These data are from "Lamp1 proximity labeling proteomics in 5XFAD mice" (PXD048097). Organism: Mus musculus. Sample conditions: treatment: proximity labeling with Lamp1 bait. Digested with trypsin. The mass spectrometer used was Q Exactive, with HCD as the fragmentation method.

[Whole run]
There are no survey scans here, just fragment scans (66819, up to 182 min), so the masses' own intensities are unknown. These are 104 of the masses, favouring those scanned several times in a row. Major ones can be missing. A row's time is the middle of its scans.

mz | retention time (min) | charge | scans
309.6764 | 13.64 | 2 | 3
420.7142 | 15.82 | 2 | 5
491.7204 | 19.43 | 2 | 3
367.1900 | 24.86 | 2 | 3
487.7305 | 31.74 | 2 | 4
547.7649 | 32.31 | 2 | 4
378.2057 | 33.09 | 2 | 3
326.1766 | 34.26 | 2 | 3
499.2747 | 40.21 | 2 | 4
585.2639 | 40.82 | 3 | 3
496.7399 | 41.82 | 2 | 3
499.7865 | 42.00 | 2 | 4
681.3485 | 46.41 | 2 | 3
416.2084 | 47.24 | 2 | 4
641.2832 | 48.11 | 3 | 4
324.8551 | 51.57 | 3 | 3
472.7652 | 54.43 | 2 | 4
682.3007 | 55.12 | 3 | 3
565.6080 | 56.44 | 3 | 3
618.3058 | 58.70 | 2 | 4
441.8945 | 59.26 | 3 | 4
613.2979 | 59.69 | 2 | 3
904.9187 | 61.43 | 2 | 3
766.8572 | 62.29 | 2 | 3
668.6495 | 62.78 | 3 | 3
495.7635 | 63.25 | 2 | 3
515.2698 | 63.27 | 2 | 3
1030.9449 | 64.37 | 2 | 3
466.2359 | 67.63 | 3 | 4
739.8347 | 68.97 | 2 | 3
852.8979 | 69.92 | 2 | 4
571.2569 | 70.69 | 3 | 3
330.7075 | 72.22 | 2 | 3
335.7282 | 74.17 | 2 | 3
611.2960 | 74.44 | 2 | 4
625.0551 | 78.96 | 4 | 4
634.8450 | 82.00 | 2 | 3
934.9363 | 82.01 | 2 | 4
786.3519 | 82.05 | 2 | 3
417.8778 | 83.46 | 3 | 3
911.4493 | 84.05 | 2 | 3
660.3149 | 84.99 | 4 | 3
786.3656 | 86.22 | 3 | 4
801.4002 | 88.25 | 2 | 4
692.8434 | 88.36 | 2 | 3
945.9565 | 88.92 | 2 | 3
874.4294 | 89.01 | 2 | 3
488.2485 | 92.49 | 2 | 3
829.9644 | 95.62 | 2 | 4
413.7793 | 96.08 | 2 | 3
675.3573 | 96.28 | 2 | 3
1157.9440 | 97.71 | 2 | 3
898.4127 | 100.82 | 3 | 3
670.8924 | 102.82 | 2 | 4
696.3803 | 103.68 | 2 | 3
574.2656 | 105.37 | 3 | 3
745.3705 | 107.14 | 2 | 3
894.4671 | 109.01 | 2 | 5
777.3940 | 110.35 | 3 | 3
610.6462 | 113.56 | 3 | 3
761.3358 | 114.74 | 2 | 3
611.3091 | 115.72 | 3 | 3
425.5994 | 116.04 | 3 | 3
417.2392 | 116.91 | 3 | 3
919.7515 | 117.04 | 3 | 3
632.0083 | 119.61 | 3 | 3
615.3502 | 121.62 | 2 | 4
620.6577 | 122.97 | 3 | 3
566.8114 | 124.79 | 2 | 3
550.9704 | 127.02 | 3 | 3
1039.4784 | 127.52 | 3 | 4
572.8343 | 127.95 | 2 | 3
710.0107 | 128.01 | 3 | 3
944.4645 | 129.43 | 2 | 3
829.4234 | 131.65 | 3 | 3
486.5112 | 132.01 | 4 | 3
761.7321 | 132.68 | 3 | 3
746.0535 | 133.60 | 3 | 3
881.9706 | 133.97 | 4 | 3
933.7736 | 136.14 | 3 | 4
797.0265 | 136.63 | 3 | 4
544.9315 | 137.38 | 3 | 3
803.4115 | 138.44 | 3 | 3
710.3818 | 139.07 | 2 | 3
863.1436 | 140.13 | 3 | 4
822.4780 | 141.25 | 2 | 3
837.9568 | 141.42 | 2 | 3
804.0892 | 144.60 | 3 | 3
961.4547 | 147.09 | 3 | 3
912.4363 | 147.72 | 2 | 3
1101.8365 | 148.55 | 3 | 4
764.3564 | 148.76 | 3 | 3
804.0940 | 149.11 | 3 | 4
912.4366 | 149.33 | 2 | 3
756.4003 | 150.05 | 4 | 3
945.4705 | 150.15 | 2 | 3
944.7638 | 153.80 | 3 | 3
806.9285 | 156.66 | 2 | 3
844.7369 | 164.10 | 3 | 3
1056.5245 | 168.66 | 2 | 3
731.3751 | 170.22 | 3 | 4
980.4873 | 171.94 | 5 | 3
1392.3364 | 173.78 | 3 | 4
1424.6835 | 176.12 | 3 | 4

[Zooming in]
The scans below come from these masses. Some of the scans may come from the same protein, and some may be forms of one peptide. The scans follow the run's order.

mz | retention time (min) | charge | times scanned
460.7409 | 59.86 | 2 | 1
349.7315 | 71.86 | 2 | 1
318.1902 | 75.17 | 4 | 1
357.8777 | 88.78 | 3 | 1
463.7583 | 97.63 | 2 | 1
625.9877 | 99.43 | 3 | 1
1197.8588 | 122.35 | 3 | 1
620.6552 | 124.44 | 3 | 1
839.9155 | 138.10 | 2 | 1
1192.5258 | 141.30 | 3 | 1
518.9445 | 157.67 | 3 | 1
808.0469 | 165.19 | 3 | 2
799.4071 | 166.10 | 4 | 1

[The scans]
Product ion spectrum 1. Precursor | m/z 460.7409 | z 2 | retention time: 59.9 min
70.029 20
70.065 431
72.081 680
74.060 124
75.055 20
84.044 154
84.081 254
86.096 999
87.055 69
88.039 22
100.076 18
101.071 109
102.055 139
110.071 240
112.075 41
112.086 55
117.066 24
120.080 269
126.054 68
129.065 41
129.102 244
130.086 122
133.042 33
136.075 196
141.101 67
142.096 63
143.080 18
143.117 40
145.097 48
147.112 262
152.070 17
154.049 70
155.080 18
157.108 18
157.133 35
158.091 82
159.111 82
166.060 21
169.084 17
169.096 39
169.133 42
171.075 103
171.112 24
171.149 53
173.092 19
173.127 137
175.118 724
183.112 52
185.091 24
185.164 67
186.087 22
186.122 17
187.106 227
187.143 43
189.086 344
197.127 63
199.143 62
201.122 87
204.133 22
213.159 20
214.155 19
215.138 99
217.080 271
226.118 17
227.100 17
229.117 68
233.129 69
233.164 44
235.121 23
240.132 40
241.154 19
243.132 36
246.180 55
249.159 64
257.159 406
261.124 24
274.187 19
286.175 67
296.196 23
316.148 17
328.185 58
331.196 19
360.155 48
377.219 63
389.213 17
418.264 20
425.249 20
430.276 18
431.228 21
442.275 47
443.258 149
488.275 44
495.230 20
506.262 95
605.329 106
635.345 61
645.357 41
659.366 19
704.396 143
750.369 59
Proposed sequence: SEVVEMVK
Estimated probability: 0.99
Source protein: Phospholipid-transporting ATPase IA (Atp8a1, P70704)
Peaks accounted for: {"147.112": "y1", "246.180": "y2", "377.219": "y3", "506.262": "y4", "605.329": "y5", "704.396": "y6", "217.080": "b2", "316.148": "b3", "129.102": "y1-H2O", "130.086": "y1-NH3", "189.086": "a2", "328.185": "internal-EVV", "360.155": "internal-VEM", "72.081": "immonium V", "84.044": "immonium E-H2O", "84.081": "immonium K-NH3", "102.055": "immonium E"}

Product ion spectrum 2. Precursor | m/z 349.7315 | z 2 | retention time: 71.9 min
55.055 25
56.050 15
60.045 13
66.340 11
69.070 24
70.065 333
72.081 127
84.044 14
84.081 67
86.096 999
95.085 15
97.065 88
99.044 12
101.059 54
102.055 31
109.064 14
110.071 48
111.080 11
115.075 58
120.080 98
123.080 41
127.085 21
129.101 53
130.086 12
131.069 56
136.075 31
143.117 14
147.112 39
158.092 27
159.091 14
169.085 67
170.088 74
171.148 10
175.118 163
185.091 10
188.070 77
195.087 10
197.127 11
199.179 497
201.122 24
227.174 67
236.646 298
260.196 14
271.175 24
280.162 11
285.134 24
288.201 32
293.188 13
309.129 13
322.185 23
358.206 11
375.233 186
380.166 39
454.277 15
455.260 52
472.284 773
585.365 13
Proposed sequence: KVLGPGK
Estimated probability: 0.65
Source protein: Protein SFI1 homolog (Sfi1, Q3UZY0), if the peptide is right
Peaks accounted for: {"147.112": "y1", "358.206": "y4", "129.101": "y1-H2O", "130.086": "y1-NH3", "70.065": "immonium P", "72.081": "immonium V", "84.081": "immonium K-NH3", "86.096": "immonium L/I"}

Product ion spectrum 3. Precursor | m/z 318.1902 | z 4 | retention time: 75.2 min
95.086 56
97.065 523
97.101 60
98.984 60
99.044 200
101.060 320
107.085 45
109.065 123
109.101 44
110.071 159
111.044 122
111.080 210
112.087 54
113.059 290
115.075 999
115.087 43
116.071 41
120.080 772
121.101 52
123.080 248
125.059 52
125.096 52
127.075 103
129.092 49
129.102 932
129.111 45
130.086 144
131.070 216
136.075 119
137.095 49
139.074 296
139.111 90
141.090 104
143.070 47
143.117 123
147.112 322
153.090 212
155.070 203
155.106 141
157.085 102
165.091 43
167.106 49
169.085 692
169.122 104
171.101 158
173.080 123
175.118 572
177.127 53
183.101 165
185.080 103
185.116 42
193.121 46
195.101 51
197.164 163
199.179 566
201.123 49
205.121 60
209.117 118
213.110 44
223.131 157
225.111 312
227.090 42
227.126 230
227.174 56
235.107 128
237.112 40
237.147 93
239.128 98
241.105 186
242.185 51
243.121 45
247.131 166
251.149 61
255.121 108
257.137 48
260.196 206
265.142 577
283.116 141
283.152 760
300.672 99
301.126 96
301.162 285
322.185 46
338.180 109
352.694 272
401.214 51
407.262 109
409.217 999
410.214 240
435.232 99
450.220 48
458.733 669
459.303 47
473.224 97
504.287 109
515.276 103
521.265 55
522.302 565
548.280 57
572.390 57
Proposed sequence: no confident match

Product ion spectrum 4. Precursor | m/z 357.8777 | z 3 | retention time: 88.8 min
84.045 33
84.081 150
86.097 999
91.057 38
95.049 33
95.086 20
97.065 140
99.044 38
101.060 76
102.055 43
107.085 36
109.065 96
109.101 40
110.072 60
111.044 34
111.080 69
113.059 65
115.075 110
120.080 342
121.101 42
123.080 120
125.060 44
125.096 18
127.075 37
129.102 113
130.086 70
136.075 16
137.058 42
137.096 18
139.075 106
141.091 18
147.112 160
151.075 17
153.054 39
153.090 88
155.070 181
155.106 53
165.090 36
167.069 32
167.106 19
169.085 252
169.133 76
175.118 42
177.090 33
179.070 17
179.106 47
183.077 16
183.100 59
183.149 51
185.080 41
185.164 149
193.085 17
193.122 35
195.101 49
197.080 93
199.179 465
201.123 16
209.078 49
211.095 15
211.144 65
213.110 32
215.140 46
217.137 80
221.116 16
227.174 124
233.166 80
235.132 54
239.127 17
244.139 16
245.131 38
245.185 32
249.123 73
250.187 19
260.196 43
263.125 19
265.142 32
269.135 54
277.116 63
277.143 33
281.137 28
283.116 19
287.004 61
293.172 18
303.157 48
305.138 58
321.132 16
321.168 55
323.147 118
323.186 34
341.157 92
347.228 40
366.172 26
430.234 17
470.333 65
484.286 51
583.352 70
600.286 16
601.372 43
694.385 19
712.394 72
Proposed sequence: VLFEVHSLK
Estimated probability: 0.99
Source protein: Nuclear receptor-binding protein 2 (Nrbp2, Q91V36)
Peaks accounted for: {"147.112": "y1", "260.196": "y2", "347.228": "y3", "484.286": "y4", "583.352": "y5", "712.394": "y6", "430.234": "y7 2+", "129.102": "y1-H2O", "130.086": "y1-NH3", "694.385": "y6-H2O", "185.164": "a2", "366.172": "internal-EVH", "84.045": "immonium E-H2O", "84.081": "immonium K-NH3", "86.097": "immonium L/I", "102.055": "immonium E", "110.072": "immonium H", "120.080": "immonium F"}

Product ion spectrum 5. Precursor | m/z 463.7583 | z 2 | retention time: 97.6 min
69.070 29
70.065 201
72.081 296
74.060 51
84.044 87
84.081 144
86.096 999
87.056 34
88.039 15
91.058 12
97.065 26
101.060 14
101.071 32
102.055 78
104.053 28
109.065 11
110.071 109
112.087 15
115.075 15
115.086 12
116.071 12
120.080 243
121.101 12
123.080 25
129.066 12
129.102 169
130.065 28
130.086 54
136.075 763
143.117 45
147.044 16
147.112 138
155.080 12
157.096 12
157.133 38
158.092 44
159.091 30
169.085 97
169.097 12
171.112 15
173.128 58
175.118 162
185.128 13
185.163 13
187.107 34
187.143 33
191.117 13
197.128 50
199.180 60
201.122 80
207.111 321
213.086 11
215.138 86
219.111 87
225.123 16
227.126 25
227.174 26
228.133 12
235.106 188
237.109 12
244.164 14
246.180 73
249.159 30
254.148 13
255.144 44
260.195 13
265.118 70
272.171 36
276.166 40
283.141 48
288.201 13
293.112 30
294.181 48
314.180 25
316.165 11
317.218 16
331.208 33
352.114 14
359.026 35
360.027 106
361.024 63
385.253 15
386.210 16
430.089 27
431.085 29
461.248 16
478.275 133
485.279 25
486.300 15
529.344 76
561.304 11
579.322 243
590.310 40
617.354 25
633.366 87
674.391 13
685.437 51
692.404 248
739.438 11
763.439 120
Proposed sequence: YALTFGVR
Estimated probability: 0.99
Source protein: Phospholipid-transporting ATPase IA (Atp8a1, P70704)
Peaks accounted for: {"175.118": "y1", "331.208": "y3", "478.275": "y4", "579.322": "y5", "692.404": "y6", "763.439": "y7", "235.106": "b2", "158.092": "y1-NH3", "314.180": "y3-NH3", "461.248": "y4-NH3", "674.391": "y6-H2O", "207.111": "a2", "129.102": "internal-GV-CO", "157.096": "internal-GV", "157.133": "internal-AL-CO", "185.128": "internal-AL", "187.143": "internal-LT-CO", "197.128": "internal-LT-H2O", "215.138": "internal-LT", "72.081": "immonium V", "74.060": "immonium T", "86.096": "immonium L/I", "112.087": "immonium R-NH3", "120.080": "immonium F", "136.075": "immonium Y"}

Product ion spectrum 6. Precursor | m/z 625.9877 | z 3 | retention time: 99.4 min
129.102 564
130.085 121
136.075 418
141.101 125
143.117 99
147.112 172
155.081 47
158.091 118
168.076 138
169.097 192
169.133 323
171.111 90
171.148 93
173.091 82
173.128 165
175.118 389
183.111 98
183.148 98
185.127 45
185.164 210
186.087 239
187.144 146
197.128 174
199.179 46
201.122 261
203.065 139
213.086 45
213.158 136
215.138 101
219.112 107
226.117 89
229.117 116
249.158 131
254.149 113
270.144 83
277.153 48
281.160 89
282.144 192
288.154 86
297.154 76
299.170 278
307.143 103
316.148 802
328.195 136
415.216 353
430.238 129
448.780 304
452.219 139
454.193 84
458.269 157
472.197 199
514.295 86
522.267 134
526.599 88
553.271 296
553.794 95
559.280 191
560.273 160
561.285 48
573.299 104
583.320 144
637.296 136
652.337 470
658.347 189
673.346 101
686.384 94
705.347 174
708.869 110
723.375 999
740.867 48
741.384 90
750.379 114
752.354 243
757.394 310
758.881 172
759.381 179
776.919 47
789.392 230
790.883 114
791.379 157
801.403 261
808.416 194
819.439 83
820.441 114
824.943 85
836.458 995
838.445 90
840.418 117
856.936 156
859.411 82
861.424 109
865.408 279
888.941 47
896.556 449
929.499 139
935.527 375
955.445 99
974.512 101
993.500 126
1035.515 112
Proposed sequence: QGLPATSDIKDIDSLM[Oxidation]R
Estimated probability: 0.99
Source protein: Phospholipid-transporting ATPase IA (Atp8a1, P70704)
Peaks accounted for: {"175.118": "y1", "522.267": "y4", "637.296": "y5", "750.379": "y6", "865.408": "y7", "993.500": "y8", "553.794": "y9 2+", "705.347": "y12 2+", "740.867": "y13 2+", "789.392": "y14 2+", "526.599": "y14 3+", "186.087": "b2", "299.170": "b3", "458.269": "y4-CH4SO", "573.299": "y5-CH4SO", "686.384": "y6-CH4SO", "801.403": "y7-CH4SO", "929.499": "y8-CH4SO", "673.346": "y12-CH4SO 2+", "708.869": "y13-CH4SO 2+", "757.394": "y14-CH4SO 2+", "168.076": "b2-H2O", "281.160": "b3-H2O", "282.144": "b3-NH3", "752.354": "b8-H2O", "158.091": "a2"}

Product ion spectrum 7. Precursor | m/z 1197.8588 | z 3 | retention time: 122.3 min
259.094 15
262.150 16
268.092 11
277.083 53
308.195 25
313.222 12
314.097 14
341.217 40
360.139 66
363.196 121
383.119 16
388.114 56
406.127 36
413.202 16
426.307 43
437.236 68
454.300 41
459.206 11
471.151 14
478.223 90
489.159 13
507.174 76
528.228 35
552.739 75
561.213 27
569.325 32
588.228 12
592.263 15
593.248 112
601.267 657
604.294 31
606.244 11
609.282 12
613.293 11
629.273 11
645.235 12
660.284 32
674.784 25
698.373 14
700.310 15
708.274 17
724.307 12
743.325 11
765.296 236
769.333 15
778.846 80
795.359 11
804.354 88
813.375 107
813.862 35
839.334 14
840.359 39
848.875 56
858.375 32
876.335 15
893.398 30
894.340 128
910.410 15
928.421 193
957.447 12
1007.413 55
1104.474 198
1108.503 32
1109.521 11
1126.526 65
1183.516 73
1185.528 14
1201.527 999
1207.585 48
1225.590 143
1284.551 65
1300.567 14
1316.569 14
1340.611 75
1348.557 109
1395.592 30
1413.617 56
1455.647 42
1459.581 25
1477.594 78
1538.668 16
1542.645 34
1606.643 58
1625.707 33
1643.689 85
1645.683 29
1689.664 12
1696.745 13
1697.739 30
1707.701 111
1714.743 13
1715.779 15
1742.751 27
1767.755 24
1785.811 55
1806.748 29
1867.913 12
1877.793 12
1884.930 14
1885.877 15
Proposed sequence: LGLGIDEDDPTVDDTSAAVTEEM[Oxidation]PPLEGDDDTSR
Estimated probability: 0.99
Source protein: Heat shock protein HSP 90-alpha (Hsp90aa1, P07901)
Peaks accounted for: {"262.150": "y2", "363.196": "y3", "478.223": "y4", "593.248": "y5", "708.274": "y6", "765.296": "y7", "894.340": "y8", "1007.413": "y9", "1104.474": "y10", "552.739": "y10 2+", "1201.527": "y11", "601.267": "y11 2+", "1348.557": "y12", "674.784": "y12 2+", "1477.594": "y13", "1606.643": "y14", "1707.701": "y15", "1806.748": "y16", "1877.793": "y17", "341.217": "b4", "454.300": "b5", "569.325": "b6", "698.373": "b7", "928.421": "b9", "1126.526": "b11", "1225.590": "b12", "1340.611": "b13", "1455.647": "b14", "1714.743": "b17", "1785.811": "b18", "876.335": "y8-H2O", "1183.516": "y11-H2O", "592.263": "y11-H2O 2+", "1459.581": "y13-H2O", "1542.645": "y14-CH4SO", "1643.689": "y15-CH4SO", "1689.664": "y15-H2O", "1742.751": "y16-CH4SO", "1645.683": "y31-H2O 2+", "910.410": "b9-H2O", "1108.503": "b11-H2O", "1207.585": "b12-H2O", "1538.668": "b15-H2O", "1625.707": "b16-H2O", "1696.745": "b17-H2O", "313.222": "a4", "426.307": "a5", "277.083": "internal-EM[Oxidation]", "308.195": "internal-PPL", "360.139": "internal-TEE", "388.114": "internal-EEM[Oxidation]-H2O", "406.127": "internal-EEM[Oxidation]", "413.202": "internal-DPTV", "437.236": "internal-PPLE", "459.206": "internal-VTEE", "507.174": "internal-TEEM[Oxidation]", "528.228": "internal-PTVDD", "609.282": "internal-PPLEGD", "629.273": "internal-PTVDDT"}

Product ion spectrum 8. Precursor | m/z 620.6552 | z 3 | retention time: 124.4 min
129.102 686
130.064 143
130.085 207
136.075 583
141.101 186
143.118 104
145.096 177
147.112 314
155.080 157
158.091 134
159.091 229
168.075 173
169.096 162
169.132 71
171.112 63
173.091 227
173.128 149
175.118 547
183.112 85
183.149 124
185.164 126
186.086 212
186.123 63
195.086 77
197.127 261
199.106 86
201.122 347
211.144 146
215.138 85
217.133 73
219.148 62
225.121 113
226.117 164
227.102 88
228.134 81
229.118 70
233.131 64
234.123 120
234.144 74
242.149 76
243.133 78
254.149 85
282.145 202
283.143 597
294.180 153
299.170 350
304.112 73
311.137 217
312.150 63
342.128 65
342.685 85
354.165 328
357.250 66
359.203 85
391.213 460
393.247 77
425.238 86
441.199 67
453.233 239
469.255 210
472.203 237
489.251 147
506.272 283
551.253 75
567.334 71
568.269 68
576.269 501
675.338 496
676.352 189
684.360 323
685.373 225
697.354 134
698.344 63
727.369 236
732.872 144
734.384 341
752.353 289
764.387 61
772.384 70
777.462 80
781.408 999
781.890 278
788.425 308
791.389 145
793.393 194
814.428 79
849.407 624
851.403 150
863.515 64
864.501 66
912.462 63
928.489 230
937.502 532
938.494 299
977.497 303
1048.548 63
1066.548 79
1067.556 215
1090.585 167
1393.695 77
Against scan 6, this peptide measures about 16.00 Da lighter. The peaks in common include scan 6's b2, b3 and y1. Moved by the same mass, divided by the ion's charge: that scan's y4 to 506.272, y6 to 734.384, y7 to 849.407, y8 to 977.497, y12 2+ to 697.354.
Proposed sequence: QGLPATSDIKDIDSLMR
Estimated probability: 0.99
Source protein: Phospholipid-transporting ATPase IA (Atp8a1, P70704)
Peaks accounted for: {"175.118": "y1", "506.272": "y4", "734.384": "y6", "849.407": "y7", "977.497": "y8", "489.251": "y8 2+", "1090.585": "y9", "1393.695": "y12", "697.354": "y12 2+", "732.872": "y13 2+", "186.086": "b2", "299.170": "b3", "772.384": "y14-H2O 2+", "168.075": "b2-H2O", "282.145": "b3-NH3", "752.353": "b8-H2O", "158.091": "a2", "304.112": "internal-TSD", "472.203": "internal-PATSD"}

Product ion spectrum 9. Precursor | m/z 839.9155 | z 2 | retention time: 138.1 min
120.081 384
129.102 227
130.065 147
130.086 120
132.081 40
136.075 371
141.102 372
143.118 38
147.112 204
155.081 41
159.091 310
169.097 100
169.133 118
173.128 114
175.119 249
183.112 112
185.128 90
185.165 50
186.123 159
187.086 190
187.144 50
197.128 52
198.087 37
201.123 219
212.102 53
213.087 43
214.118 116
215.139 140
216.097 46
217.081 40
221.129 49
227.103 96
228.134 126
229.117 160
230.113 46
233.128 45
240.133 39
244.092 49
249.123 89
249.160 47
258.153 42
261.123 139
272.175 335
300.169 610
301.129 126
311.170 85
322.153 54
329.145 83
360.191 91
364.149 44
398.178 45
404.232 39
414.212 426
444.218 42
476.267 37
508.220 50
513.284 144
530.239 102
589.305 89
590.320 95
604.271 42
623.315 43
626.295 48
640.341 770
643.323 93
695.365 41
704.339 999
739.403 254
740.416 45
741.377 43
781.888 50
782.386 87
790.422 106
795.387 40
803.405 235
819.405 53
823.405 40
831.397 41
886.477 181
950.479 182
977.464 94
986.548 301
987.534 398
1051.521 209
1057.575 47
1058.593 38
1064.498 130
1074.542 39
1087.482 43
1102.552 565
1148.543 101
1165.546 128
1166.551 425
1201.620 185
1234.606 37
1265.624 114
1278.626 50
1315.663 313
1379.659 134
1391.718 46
Proposed sequence: LWNVDTFVPVGEM[Oxidation]R
Estimated probability: 0.99
Source protein: Kinesin-like protein KIF21A (Kif21a, Q9QXL2)
Peaks accounted for: {"175.119": "y1", "322.153": "y2", "508.220": "y4", "704.339": "y6", "803.405": "y7", "950.479": "y8", "1051.521": "y9", "1166.551": "y10", "1265.624": "y11", "1379.659": "y12", "300.169": "b2", "414.212": "b3", "513.284": "b4", "444.218": "y4-CH4SO", "640.341": "y6-CH4SO", "886.477": "y8-CH4SO", "1102.552": "y10-CH4SO", "1148.543": "y10-H2O", "1201.620": "y11-CH4SO", "1315.663": "y12-CH4SO", "272.175": "a2", "831.397": "prec-NH3 2+", "329.145": "internal-NVD", "364.149": "internal-DTF", "120.081": "immonium F", "159.091": "immonium W"}

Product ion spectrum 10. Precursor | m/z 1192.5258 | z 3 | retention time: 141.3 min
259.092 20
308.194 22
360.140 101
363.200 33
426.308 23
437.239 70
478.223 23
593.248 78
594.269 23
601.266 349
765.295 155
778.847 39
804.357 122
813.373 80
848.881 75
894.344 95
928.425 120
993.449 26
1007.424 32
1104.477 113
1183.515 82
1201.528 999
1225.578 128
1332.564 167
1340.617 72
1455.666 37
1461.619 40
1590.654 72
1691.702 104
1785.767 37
Compared with scan 7, this peptide measures about 16.00 Da lighter. The peaks in common include that scan's y4, y5, y7, y8, y9, y10, y11 and y11 2+. Shifted by that mass: scan 7's y12 to 1332.564, y13 to 1461.619, y14 to 1590.654, y15 to 1691.702.
Proposed sequence: LGLGIDEDDPTVDDTSAAVTEEMPPLEGDDDTSR
Estimated probability: 0.99
Source protein: Heat shock protein HSP 90-alpha (Hsp90aa1, P07901)
Peaks accounted for: {"363.200": "y3", "478.223": "y4", "593.248": "y5", "765.295": "y7", "894.344": "y8", "1007.424": "y9", "1104.477": "y10", "1201.528": "y11", "601.266": "y11 2+", "1332.564": "y12", "1461.619": "y13", "1590.654": "y14", "1691.702": "y15", "928.425": "b9", "1225.578": "b12", "1340.617": "b13", "1455.666": "b14", "1785.767": "b18", "1183.515": "y11-H2O", "259.092": "internal-EE", "308.194": "internal-PPL", "360.140": "internal-TEE", "437.239": "internal-PPLE"}

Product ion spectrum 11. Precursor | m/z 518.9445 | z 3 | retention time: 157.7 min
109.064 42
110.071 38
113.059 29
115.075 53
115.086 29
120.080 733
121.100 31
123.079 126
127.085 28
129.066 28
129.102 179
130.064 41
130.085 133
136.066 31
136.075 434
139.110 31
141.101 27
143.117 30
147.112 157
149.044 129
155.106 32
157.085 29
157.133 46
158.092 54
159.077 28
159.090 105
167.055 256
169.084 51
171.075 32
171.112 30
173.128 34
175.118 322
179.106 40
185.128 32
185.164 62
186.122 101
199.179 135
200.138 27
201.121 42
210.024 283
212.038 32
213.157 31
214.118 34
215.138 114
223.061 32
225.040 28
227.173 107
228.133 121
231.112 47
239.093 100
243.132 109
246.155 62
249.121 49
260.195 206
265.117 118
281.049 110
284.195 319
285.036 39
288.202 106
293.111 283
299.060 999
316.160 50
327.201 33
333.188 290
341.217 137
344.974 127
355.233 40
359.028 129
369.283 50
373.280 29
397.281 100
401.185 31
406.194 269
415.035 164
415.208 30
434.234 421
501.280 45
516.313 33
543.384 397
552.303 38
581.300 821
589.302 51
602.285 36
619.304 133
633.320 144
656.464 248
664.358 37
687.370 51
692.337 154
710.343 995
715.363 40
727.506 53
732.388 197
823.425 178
Proposed sequence: YELLNVLEFTSAR
Estimated probability: 0.99
Source protein: Phospholipid-transporting ATPase IA (Atp8a1, P70704)
Peaks accounted for: {"175.118": "y1", "246.155": "y2", "333.188": "y3", "434.234": "y4", "581.300": "y5", "710.343": "y6", "823.425": "y7", "293.111": "b2", "406.194": "b3", "633.320": "b5", "732.388": "b6", "158.092": "y1-NH3", "316.160": "y3-NH3", "692.337": "y6-H2O", "687.370": "y12-H2O 2+", "715.363": "b6-NH3", "265.117": "a2", "159.077": "internal-SA", "185.164": "internal-VL-CO", "186.122": "internal-NV-CO", "199.179": "internal-LL-CO", "200.138": "internal-LN-CO", "213.157": "internal-VL", "214.118": "internal-NV", "215.138": "internal-EL-CO", "227.173": "internal-LL", "228.133": "internal-LN", "231.112": "internal-FT-H2O", "243.132": "internal-EL", "249.121": "internal-FT", "327.201": "internal-LNV", "341.217": "internal-LLN", "120.080": "immonium F", "136.075": "immonium Y"}

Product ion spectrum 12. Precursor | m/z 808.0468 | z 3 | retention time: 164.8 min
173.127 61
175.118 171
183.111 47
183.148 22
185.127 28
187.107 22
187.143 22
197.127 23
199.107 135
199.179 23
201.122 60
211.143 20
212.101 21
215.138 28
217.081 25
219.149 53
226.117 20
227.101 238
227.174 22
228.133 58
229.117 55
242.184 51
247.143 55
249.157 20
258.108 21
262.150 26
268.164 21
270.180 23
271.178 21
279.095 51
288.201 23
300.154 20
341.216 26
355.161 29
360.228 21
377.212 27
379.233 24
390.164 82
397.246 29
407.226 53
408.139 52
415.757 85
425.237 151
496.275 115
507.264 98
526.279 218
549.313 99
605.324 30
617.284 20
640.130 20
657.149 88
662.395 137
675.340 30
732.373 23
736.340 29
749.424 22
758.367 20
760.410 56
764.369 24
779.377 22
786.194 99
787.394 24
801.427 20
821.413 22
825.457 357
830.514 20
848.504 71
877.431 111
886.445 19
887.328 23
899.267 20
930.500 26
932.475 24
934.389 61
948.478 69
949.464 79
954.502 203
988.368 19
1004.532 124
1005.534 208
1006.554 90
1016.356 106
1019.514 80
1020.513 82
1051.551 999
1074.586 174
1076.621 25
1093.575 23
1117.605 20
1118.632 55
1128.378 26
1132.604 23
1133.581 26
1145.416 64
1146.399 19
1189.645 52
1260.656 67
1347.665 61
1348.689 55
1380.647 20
Proposed sequence: VFIM[Oxidation]DNC[Trioxidation]EELIPEYLNFIR
Estimated probability: 0.90
Source protein: Heat shock protein HSP 90-alpha (Hsp90aa1, P07901)
Peaks accounted for: {"175.118": "y1", "288.201": "y2", "549.313": "y4", "662.395": "y5", "825.457": "y6", "954.502": "y7", "1051.551": "y8", "526.279": "y8 2+", "247.143": "b2", "360.228": "b3", "507.264": "b4", "736.340": "b6", "887.328": "b7", "1016.356": "b8", "1145.416": "b9", "271.178": "y2-NH3", "1128.378": "b9-NH3", "219.149": "a2", "988.368": "a8", "390.164": "internal-PEY"}

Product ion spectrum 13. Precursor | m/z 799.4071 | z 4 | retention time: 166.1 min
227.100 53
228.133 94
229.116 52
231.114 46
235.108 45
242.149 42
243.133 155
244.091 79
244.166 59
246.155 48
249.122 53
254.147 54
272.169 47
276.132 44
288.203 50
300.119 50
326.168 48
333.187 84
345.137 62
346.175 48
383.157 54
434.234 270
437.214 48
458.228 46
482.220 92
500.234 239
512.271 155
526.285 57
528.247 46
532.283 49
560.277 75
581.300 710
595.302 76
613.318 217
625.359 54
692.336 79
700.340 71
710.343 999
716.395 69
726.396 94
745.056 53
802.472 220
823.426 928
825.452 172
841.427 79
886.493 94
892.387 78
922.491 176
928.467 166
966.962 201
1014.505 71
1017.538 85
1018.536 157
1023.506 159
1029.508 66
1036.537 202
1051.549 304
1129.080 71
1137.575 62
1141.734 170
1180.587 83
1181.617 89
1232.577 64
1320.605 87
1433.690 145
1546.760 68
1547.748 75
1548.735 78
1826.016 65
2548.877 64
Against scan 11, the neutral mass is about 1639.79 Da heavier. Recurring here: that scan's y2, y3, y4, y5, y6 and y7.
Proposed sequence: TPDSVIIDSLGQEERYELLNVLEFTSAR
Estimated probability: 0.99
Source protein: Phospholipid-transporting ATPase IA (Atp8a1, P70704)
Peaks accounted for: {"246.155": "y2", "333.187": "y3", "434.234": "y4", "581.300": "y5", "710.343": "y6", "823.426": "y7", "922.491": "y8", "1036.537": "y9", "500.234": "b5", "613.318": "b6", "726.396": "b7", "841.427": "b8", "928.467": "b9", "966.962": "b17 2+", "1023.506": "b18 2+", "692.336": "y6-H2O", "1018.536": "y9-H2O", "383.157": "b4-H2O", "482.220": "b5-H2O", "595.302": "b6-H2O", "1014.505": "b18-H2O 2+", "228.133": "internal-LN", "229.116": "internal-ID", "231.114": "internal-FT-H2O", "243.133": "internal-EL", "249.122": "internal-FT", "300.119": "internal-PDS", "512.271": "internal-PDSVI"}

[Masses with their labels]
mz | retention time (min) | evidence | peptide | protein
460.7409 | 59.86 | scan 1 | SEVVEMVK | Atp8a1
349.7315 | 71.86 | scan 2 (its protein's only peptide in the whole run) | KVLGPGK (uncertain) | Sfi1, if the peptide is right (rests on one peptide)
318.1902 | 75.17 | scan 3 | no label | -
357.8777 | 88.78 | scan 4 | VLFEVHSLK | Nrbp2
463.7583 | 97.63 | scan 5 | YALTFGVR | Atp8a1
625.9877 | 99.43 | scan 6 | QGLPATSDIKDIDSLM[Oxidation]R | Atp8a1
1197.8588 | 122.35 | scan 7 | LGLGIDEDDPTVDDTSAAVTEEM[Oxidation]PPLEGDDDTSR | Hsp90aa1
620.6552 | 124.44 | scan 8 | QGLPATSDIKDIDSLMR | Atp8a1
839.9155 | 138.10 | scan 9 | LWNVDTFVPVGEM[Oxidation]R | Kif21a
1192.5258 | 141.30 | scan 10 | LGLGIDEDDPTVDDTSAAVTEEMPPLEGDDDTSR | Hsp90aa1
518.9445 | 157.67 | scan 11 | YELLNVLEFTSAR | Atp8a1
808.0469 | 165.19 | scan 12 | VFIM[Oxidation]DNC[Trioxidation]EELIPEYLNFIR | Hsp90aa1
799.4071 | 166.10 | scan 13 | TPDSVIIDSLGQEERYELLNVLEFTSAR | Atp8a1

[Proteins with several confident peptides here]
- Scans 1, 5, 6, 8, 11 and 13: 5 peptides of Phospholipid-transporting ATPase IA (Atp8a1, P70704). These scans cover residues 198-214, 526-553, 751-758 and 782-789 of its 1164 residues.
- Scans 7, 10 and 12: 2 peptides of Heat shock protein HSP 90-alpha (Hsp90aa1, P07901). These scans cover residues 369-387 and 695-728 of its 733 residues.